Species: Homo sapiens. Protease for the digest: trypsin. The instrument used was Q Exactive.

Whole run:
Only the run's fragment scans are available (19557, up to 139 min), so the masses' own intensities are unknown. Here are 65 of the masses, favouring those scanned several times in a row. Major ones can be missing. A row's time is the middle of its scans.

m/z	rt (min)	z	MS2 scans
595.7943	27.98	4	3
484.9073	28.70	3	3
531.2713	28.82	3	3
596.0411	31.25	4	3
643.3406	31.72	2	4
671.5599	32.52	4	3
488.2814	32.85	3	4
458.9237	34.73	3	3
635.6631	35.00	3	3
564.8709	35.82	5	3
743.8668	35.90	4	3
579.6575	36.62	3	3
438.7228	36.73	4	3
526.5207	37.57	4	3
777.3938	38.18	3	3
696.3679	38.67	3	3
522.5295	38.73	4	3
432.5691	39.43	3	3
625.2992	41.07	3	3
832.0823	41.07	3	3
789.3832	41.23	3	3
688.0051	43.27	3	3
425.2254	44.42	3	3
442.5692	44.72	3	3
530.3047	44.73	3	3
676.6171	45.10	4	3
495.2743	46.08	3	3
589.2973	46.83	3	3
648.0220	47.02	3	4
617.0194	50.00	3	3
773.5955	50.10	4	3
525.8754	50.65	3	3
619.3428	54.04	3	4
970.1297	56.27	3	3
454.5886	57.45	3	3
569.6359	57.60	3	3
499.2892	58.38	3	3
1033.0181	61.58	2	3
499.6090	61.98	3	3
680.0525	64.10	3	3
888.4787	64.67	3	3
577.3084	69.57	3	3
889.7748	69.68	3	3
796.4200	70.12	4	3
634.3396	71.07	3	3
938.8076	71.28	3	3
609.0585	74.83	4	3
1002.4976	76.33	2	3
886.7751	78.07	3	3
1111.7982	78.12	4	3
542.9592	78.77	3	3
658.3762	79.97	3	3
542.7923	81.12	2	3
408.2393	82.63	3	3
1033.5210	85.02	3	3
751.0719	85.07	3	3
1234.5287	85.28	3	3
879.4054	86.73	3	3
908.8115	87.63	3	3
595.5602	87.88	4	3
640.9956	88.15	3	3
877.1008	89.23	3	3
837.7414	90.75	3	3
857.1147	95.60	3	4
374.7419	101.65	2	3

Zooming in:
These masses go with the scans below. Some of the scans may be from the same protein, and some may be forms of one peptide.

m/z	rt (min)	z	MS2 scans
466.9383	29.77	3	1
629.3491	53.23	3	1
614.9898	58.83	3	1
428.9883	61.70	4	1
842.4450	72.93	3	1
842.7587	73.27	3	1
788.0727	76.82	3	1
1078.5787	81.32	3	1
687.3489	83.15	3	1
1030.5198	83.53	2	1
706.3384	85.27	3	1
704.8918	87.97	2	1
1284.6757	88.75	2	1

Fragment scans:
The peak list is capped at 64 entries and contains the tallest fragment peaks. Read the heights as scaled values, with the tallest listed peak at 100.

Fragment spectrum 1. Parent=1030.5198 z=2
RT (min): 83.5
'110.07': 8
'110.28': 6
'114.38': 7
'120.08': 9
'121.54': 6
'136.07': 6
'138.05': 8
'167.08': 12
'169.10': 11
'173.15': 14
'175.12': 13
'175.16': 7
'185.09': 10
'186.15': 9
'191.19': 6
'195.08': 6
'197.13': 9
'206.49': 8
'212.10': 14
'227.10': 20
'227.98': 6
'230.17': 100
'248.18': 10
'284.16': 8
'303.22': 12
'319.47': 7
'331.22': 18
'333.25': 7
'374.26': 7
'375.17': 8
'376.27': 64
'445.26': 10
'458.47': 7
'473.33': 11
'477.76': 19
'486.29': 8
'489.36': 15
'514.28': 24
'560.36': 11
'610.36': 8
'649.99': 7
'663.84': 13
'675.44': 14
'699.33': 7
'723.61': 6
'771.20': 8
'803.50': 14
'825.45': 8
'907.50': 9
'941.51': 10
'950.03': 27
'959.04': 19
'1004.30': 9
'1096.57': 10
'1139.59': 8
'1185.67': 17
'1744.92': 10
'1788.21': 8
Labelled peaks: 376.27 is y1; 489.36 is y2; 675.44 is y3; 803.50 is y4; 331.22 is b1; 445.26 is b2; 514.28 is b3-98; 303.22 is a1; 230.17 is cleaved tag
Sequence: (tmt)-TNS(ph)M(ox)QQLEQWIK(tmt)
Confidence in the match: 99%
Protein: Pleckstrin homology domain-containing family A member 5 (PLEKHA5, Q9HAU0)

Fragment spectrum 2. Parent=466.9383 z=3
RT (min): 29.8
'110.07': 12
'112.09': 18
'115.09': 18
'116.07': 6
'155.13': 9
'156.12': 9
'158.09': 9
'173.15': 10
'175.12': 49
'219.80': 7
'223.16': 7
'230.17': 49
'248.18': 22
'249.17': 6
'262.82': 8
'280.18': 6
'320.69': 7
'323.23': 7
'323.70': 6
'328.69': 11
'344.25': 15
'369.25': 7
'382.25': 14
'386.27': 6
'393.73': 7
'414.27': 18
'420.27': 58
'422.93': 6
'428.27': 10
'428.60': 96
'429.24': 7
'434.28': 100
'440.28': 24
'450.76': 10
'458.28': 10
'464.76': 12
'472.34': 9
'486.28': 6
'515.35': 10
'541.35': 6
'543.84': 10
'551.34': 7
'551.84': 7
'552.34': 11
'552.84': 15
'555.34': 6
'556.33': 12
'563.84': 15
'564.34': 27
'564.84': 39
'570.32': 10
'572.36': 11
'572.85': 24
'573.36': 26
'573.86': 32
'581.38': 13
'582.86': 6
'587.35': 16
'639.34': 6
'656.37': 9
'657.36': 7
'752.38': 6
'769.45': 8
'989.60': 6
Labelled peaks: 175.12 is y1; 323.23 is y3(2+); 386.27 is b1; 587.35 is b3; 158.09 is y1-17; 515.35 is y2-17; 458.28 is y6-98(2+); 570.32 is b3-17; 656.37 is b4-98; 328.69 is b4-98(2+); 769.45 is b5-98; 434.28 is precursor-98(3+); 112.09 is immonium R-17; 230.17 is cleaved tag
Sequence: (tmt)-RSNS(ph)IK(tmt)R
Confidence in the match: 98%
Protein: Pleckstrin homology domain-containing family A member 5 (PLEKHA5, Q9HAU0)

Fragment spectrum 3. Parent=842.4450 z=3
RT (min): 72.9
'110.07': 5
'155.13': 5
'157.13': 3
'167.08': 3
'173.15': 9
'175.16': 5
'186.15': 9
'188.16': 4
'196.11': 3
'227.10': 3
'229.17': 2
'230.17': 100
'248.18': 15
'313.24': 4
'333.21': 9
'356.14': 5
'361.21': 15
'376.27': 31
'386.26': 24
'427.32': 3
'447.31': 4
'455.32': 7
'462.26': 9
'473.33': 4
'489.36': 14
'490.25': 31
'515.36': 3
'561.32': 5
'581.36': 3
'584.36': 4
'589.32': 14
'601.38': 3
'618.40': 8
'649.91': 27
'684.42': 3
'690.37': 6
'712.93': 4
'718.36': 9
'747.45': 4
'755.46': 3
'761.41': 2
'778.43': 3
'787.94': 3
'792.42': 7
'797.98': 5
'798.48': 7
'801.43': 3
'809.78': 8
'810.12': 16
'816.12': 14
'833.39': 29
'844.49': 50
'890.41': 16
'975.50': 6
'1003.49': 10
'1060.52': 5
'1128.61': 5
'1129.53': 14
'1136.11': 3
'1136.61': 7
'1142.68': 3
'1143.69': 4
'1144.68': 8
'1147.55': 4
Labelled peaks: 376.27 is y1; 489.36 is y2; 618.40 is y3; 747.45 is y4; 844.49 is y5; 601.38 is y6(2+); 649.91 is y7(2+); 361.21 is b1; 490.25 is b2; 589.32 is b3; 718.36 is b4; 833.39 is b5; 890.41 is b6; 1003.49 is b7; 1060.52 is b8; 684.42 is y8-98(2+); 712.93 is y9-98(2+); 797.98 is y11-98(2+); 1129.53 is b9-98; 792.42 is b11-98(2+); 333.21 is a1; 462.26 is a2; 561.32 is a3; 690.37 is a4; 975.50 is a7; 809.78 is precursor-98(3+); 227.10 is internal PE; 356.14 is internal PEE; 427.32 is internal PK(tmt)-28; 455.32 is internal PK(tmt); 584.36 is internal K(tmt)PE; 230.17 is cleaved tag; 798.48 is y11-98(2+)+i; 810.12 is precursor-98(3+)+i
Sequence: (tmt)-MEVEDGLGS(ph)PK(tmt)PEEIK(tmt)
Confidence in the match: 99%
Protein: Mediator of RNA polymerase II transcription subunit 13-like (MED13L, Q71F56)

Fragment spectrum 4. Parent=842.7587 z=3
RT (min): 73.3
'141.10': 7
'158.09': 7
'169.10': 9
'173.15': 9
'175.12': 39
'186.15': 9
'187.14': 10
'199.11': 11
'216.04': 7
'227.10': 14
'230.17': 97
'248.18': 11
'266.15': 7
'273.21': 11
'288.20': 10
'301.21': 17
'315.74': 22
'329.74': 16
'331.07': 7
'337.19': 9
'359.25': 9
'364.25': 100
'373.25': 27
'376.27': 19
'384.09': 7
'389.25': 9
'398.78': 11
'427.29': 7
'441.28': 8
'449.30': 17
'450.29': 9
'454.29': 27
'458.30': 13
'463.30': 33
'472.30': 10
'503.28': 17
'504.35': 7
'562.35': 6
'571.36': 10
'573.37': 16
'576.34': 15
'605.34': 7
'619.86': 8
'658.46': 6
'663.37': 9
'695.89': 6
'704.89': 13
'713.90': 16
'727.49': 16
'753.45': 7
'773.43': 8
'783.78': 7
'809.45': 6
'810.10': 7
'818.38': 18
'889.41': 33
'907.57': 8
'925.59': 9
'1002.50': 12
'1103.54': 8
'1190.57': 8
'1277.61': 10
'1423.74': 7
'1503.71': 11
Labelled peaks: 175.12 is y1; 288.20 is y2; 389.25 is y3; 818.38 is y6; 889.41 is y7; 1002.50 is y8; 1103.54 is y9; 1190.57 is y10; 1277.61 is y11; 1503.71 is y13; 301.21 is b1; 658.46 is b2; 329.74 is b2(2+); 158.09 is y1-17; 727.49 is b3-98; 364.25 is b3-98(2+); 925.59 is b5-98; 463.30 is b5-98(2+); 503.28 is b5-18(2+); 576.34 is b7-98(2+); 619.86 is b8-98(2+); 663.37 is b9-98(2+); 713.90 is b10-98(2+); 273.21 is a1; 810.10 is precursor-98(3+); 199.11 is internal PT; 227.10 is internal PE; 331.07 is internal SY(ph); 216.04 is immonium Y(ph); 230.17 is cleaved tag
Sequence: (tmt)-AK(tmt)S(ph)PTPESSTIASY(ph)VTLR
Confidence in the match: 70%
Could also be: (tmt)-AK(tmt)SPT(ph)PESSTIASY(ph)VTLR, 25%
Positional isomers that this scan does not fully resolve.
Protein: Pleckstrin homology domain-containing family A member 5 (PLEKHA5, Q9HAU0)

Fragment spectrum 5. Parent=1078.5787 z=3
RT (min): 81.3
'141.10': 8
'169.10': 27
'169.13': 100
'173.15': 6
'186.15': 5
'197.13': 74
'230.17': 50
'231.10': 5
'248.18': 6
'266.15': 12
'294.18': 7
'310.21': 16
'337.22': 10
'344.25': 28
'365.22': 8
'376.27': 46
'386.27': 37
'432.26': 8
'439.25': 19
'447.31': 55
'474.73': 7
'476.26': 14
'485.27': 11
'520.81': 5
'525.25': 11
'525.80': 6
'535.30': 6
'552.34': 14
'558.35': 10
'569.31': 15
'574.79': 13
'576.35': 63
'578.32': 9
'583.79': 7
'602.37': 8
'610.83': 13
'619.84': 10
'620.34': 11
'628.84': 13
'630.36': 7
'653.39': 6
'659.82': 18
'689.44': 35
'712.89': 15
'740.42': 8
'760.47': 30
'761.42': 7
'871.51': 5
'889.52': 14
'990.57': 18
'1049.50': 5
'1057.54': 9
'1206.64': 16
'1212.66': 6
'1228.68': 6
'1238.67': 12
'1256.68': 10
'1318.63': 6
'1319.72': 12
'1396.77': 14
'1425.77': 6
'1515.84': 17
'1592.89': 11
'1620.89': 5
Labelled peaks: 376.27 is y1; 447.31 is y2; 576.35 is y3; 689.44 is y4; 760.47 is y5; 889.52 is y6; 990.57 is y7; 1206.64 is y9; 1319.72 is y10; 1515.84 is y12; 386.27 is b1; 583.79 is b8(2+); 558.35 is y3-18; 871.51 is y6-18; 552.34 is b3-98; 653.39 is b4-98; 740.42 is b5-98; 474.73 is b6-18(2+); 1049.50 is b7-18; 485.27 is b7-98(2+); 525.25 is b7-18(2+); 574.79 is b8-18(2+); 578.32 is b9-98(2+); 1256.68 is b10-98; 628.84 is b10-98(2+); 712.89 is b12-98(2+); 761.42 is b13-98(2+); 1620.89 is b14-98; 141.10 is internal PA-28; 169.10 is internal PA; 169.13 is internal PV-28; 197.13 is internal PV; 231.10 is internal TE; 266.15 is internal PAP; 294.18 is internal PVP; 310.21 is internal PVI; 365.22 is internal PAPV; 439.25 is internal PVIE; 230.17 is cleaved tag
Sequence: (tmt)-RPS(ph)TSQTVSTPAPVPVIESTEAIEAK(tmt)
Confidence in the match: 40%
Could also be: (tmt)-RPSTS(ph)QTVSTPAPVPVIESTEAIEAK(tmt), 30%; (tmt)-RPST(ph)SQTVSTPAPVPVIESTEAIEAK(tmt), 15%; (tmt)-RPSTSQT(ph)VSTPAPVPVIESTEAIEAK(tmt), 15%
Positional isomers that this scan does not fully resolve.
Protein: Nucleoprotein TPR (TPR, P12270)

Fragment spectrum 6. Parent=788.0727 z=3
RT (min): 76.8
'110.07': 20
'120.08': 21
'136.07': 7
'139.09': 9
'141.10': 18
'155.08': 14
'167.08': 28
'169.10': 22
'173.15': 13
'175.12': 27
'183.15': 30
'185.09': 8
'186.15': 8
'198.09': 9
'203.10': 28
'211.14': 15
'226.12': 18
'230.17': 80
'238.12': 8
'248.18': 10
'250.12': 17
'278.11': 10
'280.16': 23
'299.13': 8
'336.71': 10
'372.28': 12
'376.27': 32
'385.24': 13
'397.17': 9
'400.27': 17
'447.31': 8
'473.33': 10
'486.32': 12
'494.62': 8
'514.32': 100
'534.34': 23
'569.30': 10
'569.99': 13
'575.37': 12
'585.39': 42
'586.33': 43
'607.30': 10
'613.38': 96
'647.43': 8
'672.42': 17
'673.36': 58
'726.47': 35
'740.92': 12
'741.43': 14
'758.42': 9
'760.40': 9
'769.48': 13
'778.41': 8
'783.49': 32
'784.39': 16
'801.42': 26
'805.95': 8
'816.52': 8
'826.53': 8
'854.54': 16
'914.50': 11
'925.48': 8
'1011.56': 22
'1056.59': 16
Labelled peaks: 175.12 is y1; 586.33 is y5; 673.36 is y6; 801.42 is y7; 914.50 is y8; 1011.56 is y9; 400.27 is b2; 514.32 is b3; 613.38 is b4; 726.47 is b5; 783.49 is b6; 854.54 is b7; 1056.59 is b9; 569.30 is y5-17; 784.39 is y7-17; 372.28 is a2; 486.32 is a3; 585.39 is a4; 826.53 is a7; 167.08 is internal SP-18; 183.15 is internal PL-28; 185.09 is internal SP; 211.14 is internal PL; 299.13 is internal PSN; 230.17 is cleaved tag
Sequence: (tmt)-GLNVIGASDQS(ph)PLQSPSNLR
Confidence in the match: 98%
Protein: Pleckstrin homology domain-containing family A member 5 (PLEKHA5, Q9HAU0)

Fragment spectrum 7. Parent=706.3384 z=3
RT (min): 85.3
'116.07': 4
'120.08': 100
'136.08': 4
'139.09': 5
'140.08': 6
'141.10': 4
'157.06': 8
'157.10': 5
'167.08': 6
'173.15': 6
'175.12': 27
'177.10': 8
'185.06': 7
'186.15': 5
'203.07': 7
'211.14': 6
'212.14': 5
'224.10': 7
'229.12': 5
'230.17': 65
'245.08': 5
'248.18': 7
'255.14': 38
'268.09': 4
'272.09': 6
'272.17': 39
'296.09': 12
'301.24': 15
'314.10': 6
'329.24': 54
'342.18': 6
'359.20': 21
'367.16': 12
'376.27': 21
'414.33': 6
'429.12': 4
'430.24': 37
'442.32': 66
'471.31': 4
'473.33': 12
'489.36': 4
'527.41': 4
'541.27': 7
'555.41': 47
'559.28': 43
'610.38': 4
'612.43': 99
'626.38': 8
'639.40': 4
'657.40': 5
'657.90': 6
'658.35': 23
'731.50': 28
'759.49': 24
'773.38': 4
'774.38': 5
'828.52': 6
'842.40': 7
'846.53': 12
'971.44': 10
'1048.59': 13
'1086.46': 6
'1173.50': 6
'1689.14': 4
Labelled peaks: 175.12 is y1; 272.17 is y2; 359.20 is y3; 430.24 is y4; 559.28 is y5; 658.35 is y6; 773.38 is y7; 329.24 is b1; 442.32 is b2; 555.41 is b3; 612.43 is b4; 759.49 is b5; 846.53 is b6; 1048.59 is b8; 255.14 is y2-17; 342.18 is y3-17; 541.27 is y5-18; 842.40 is y8-98; 971.44 is y9-98; 1086.46 is y10-98; 1173.50 is y11-98; 828.52 is b6-18; 301.24 is a1; 414.33 is a2; 527.41 is a3; 731.50 is a5; 185.06 is internal SD-18; 203.07 is internal SD; 229.12 is internal VE; 245.08 is internal DE; 120.08 is immonium F; 230.17 is cleaved tag
Sequence: (tmt)-VLLGFSSDES(ph)DVEASPR
Confidence in the match: 99%
Protein: Inner nuclear membrane protein Man1 (LEMD3, Q9Y2U8)

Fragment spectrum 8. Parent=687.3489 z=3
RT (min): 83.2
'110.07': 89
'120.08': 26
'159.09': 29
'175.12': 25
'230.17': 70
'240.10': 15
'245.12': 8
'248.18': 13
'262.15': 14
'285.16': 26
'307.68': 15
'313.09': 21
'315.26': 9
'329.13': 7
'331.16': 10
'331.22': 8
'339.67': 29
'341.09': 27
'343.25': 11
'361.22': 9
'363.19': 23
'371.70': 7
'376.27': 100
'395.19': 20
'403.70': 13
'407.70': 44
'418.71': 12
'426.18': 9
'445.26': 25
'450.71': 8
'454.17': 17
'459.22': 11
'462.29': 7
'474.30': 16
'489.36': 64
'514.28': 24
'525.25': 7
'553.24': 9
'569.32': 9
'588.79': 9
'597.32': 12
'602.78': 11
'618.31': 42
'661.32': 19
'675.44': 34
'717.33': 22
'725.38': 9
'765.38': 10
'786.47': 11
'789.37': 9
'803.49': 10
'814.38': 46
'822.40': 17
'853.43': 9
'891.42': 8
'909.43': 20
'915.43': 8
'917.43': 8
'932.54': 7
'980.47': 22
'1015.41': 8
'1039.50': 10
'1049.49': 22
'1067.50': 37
The same neutral mass as scan 1, in a different charge state and at about the same time. The peaks in common include scan 1's b1, b2, y1, y2, y3 and y4.
Labelled peaks: 376.27 is y1; 489.36 is y2; 675.44 is y3; 803.49 is y4; 932.54 is y5; 331.22 is b1; 445.26 is b2; 1015.41 is b6; 786.47 is y4-17; 514.28 is b3-98; 661.32 is b4-98; 789.37 is b5-98; 917.43 is b6-98; 159.09 is immonium W; 230.17 is cleaved tag
Sequence: (tmt)-TNS(ph)M(ox)QQLEQWIK(tmt)
Confidence in the match: 99%
Protein: Pleckstrin homology domain-containing family A member 5 (PLEKHA5, Q9HAU0)

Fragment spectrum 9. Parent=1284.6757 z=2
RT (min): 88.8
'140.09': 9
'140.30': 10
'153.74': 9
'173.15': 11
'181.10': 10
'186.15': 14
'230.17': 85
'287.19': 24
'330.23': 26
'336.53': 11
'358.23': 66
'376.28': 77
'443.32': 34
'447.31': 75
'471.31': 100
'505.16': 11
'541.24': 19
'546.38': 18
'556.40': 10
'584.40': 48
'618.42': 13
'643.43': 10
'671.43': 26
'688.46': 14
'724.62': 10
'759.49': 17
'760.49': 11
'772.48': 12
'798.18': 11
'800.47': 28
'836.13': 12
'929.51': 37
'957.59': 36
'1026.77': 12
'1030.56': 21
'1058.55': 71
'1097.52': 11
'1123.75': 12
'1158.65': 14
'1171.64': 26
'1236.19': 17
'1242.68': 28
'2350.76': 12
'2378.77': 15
Labelled peaks: 376.28 is y1; 447.31 is y2; 546.38 is y3; 688.46 is y5; 759.49 is y6; 957.59 is y8; 287.19 is b1; 358.23 is b2; 471.31 is b3; 584.40 is b4; 671.43 is b5; 800.47 is b6; 929.51 is b7; 1058.55 is b8; 1171.64 is b9; 1242.68 is b10; 330.23 is a2; 443.32 is a3; 556.40 is a4; 643.43 is a5; 772.48 is a6; 1030.56 is a8; 230.17 is cleaved tag
Sequence: (tmt)-GAILSEEELAAMS(ph)PTAAAVAK(tmt)
Confidence in the match: 99%
Protein: Nucleoprotein TPR (TPR, P12270)

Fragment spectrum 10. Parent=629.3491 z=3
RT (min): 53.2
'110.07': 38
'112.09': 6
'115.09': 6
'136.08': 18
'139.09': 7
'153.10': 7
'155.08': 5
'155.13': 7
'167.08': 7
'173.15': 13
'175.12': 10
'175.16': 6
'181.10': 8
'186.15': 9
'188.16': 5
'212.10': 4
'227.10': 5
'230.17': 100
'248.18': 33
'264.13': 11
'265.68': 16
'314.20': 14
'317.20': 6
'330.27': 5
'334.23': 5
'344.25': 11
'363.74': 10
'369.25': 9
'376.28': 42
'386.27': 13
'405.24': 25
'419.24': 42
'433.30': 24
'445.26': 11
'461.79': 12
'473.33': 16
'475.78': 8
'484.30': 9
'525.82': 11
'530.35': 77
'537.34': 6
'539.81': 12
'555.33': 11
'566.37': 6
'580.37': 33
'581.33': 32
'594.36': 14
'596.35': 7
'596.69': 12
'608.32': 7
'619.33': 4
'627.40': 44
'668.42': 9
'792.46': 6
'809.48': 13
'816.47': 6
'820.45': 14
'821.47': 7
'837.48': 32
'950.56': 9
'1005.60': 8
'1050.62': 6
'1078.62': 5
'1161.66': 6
Labelled peaks: 376.28 is y1; 433.30 is y2; 530.35 is y3; 265.68 is y3(2+); 627.40 is y4; 314.20 is y4(2+); 386.27 is b1; 837.48 is b6; 419.24 is b6(2+); 950.56 is b7; 475.78 is b7(2+); 1078.62 is b8; 539.81 is b8(2+); 537.34 is b3-17; 594.36 is b4-17; 820.45 is b6-17; 1161.66 is b9-98; 581.33 is b9-98(2+); 809.48 is a6; 1050.62 is a8; 596.69 is precursor-98(3+); 155.08 is internal GP; 227.10 is internal PE; 112.09 is immonium R-17; 230.17 is cleaved tag
Sequence: (tmt)-RPAGPELQT(ph)PPGK(tmt)
Confidence in the match: 99%
Protein: Inner nuclear membrane protein Man1 (LEMD3, Q9Y2U8)

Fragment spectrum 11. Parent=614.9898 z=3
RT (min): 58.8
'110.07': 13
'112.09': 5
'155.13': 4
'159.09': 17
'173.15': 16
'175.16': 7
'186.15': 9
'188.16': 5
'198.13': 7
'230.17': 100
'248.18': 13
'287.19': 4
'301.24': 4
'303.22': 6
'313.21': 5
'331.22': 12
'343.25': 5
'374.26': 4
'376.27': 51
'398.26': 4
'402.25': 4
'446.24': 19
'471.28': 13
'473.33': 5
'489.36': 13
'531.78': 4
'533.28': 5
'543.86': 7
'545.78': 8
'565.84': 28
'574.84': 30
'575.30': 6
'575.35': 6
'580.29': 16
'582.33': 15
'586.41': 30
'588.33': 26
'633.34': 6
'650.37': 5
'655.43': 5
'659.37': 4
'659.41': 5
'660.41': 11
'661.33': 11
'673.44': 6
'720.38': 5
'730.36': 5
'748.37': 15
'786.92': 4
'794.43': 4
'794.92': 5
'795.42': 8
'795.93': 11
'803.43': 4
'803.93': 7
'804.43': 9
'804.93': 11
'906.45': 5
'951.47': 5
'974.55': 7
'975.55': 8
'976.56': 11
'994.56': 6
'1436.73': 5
Labelled peaks: 376.27 is y1; 489.36 is y2; 586.41 is y3; 331.22 is b1; 446.24 is b2; 533.28 is b3; 661.33 is b4; 748.37 is b5; 545.78 is b7(2+); 655.43 is y4-98; 650.37 is y9-98(2+); 730.36 is b5-18; 580.29 is b8-98(2+); 303.22 is a1; 633.34 is a4; 720.38 is a5; 582.33 is precursor-98(3+); 112.09 is immonium R-17; 159.09 is immonium W; 230.17 is cleaved tag
Sequence: (tmt)-TDSQSWRS(ph)PLK(tmt)
Confidence in the match: 98%
Protein: Isoform 8 of Filamin-B (FLNB, O75369-8)

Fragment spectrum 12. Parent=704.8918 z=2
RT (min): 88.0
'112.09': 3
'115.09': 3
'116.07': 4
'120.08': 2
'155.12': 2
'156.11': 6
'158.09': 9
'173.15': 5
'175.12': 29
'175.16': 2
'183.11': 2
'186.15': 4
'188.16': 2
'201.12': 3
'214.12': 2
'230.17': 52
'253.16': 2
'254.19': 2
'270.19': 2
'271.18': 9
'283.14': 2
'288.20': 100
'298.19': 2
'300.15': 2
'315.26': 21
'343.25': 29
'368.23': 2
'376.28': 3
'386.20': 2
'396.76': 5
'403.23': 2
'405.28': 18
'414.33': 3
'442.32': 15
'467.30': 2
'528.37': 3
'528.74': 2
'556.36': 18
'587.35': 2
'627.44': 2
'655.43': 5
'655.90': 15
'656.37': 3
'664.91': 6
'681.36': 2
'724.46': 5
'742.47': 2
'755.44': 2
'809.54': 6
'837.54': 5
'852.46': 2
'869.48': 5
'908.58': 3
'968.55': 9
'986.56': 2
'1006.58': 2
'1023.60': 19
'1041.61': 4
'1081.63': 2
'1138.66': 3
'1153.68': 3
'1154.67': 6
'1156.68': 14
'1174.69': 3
Labelled peaks: 175.12 is y1; 288.20 is y2; 403.23 is y3; 587.35 is y5; 343.25 is b1; 442.32 is b2; 556.36 is b3; 655.43 is b4; 158.09 is y1-17; 270.19 is y2-18; 271.18 is y2-17; 386.20 is y3-17; 656.37 is y6-98; 755.44 is y7-98; 869.48 is y8-98; 968.55 is y9-98; 724.46 is b5-98; 837.54 is b6-98; 908.58 is b7-98; 1023.60 is b8-98; 315.26 is a1; 414.33 is a2; 528.37 is a3; 627.44 is a4; 655.90 is precursor-98(2+); 214.12 is internal VN; 300.15 is internal LAD; 112.09 is immonium R-17; 230.17 is cleaved tag
Sequence: (tmt)-IVNVS(ph)LADLR
Confidence in the match: 99%
Protein: Pleckstrin homology domain-containing family A member 5 (PLEKHA5, Q9HAU0)

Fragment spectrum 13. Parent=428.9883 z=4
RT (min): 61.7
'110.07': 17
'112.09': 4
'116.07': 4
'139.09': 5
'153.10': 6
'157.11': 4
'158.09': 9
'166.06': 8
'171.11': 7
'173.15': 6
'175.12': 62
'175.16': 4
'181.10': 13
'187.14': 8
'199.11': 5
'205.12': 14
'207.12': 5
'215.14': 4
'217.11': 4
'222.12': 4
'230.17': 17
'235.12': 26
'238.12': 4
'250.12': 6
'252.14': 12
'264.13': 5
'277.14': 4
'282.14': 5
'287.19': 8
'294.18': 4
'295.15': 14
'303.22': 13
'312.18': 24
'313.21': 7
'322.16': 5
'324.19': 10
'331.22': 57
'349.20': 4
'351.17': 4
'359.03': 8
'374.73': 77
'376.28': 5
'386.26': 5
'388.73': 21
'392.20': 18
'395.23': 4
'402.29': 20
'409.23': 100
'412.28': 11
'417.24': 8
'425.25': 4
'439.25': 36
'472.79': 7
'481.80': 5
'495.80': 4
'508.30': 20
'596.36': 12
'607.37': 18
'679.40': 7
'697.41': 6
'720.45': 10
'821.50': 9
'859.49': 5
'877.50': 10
Labelled peaks: 175.12 is y1; 312.18 is y2; 409.23 is y3; 205.12 is y3(2+); 508.30 is y4; 607.37 is y5; 720.45 is y6; 821.50 is y7; 331.22 is b1; 157.11 is y1-18; 158.09 is y1-17; 295.15 is y2-17; 392.20 is y3-17; 412.28 is b2-18; 596.36 is b4-98; 697.41 is b5-98; 303.22 is a1; 402.29 is a2; 171.11 is internal TP-28; 181.10 is internal TP-18; 187.14 is internal TL-28; 199.11 is internal TP; 207.12 is internal PH-28; 215.14 is internal TL; 235.12 is internal PH; 110.07 is immonium H; 112.09 is immonium R-17; 230.17 is cleaved tag
Sequence: (tmt)-TVPS(ph)TPTLVVPHR
Confidence in the match: 50%
Could also be: (tmt)-TVPST(ph)PTLVVPHR, 45%
Positional isomers that this scan does not fully resolve.
Protein: Nucleoprotein TPR (TPR, P12270)

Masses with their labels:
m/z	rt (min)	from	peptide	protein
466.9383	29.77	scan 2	(tmt)-RSNS(ph)IK(tmt)R	PLEKHA5
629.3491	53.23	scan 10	(tmt)-RPAGPELQT(ph)PPGK(tmt)	LEMD3
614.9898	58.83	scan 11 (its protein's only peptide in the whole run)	(tmt)-TDSQSWRS(ph)PLK(tmt)	FLNB (rests on one peptide)
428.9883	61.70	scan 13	(tmt)-TVPS(ph)TPTLVVPHR (site uncertain)	TPR
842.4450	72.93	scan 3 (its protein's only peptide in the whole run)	(tmt)-MEVEDGLGS(ph)PK(tmt)PEEIK(tmt)	MED13L (rests on one peptide)
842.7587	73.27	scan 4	(tmt)-AK(tmt)S(ph)PTPESSTIASY(ph)VTLR (site uncertain)	PLEKHA5
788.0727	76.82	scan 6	(tmt)-GLNVIGASDQS(ph)PLQSPSNLR	PLEKHA5
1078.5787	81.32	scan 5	(tmt)-RPS(ph)TSQTVSTPAPVPVIESTEAIEAK(tmt) (site uncertain)	TPR
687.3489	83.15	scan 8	(tmt)-TNS(ph)M(ox)QQLEQWIK(tmt)	PLEKHA5
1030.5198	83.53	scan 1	(tmt)-TNS(ph)M(ox)QQLEQWIK(tmt)	PLEKHA5
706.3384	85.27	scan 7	(tmt)-VLLGFSSDES(ph)DVEASPR	LEMD3
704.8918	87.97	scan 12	(tmt)-IVNVS(ph)LADLR	PLEKHA5
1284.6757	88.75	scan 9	(tmt)-GAILSEEELAAMS(ph)PTAAAVAK(tmt)	TPR

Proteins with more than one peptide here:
- Scans 1, 2, 4, 6, 8 and 12: 5 peptides of Pleckstrin homology domain-containing family A member 5 (PLEKHA5, Q9HAU0). These scans cover residues 158-164, 378-387, 408-419, 853-870 and 923-942 of its 1116 residues.
- Scans 5, 9 and 13: 3 peptides of Nucleoprotein TPR (TPR, P12270). These scans cover residues 367-387, 644-669 and 2133-2145 of its 2363 residues.
- Scans 7 and 10: 2 peptides of Inner nuclear membrane protein Man1 (LEMD3, Q9Y2U8). These scans cover residues 135-151 and 201-213 of its 911 residues.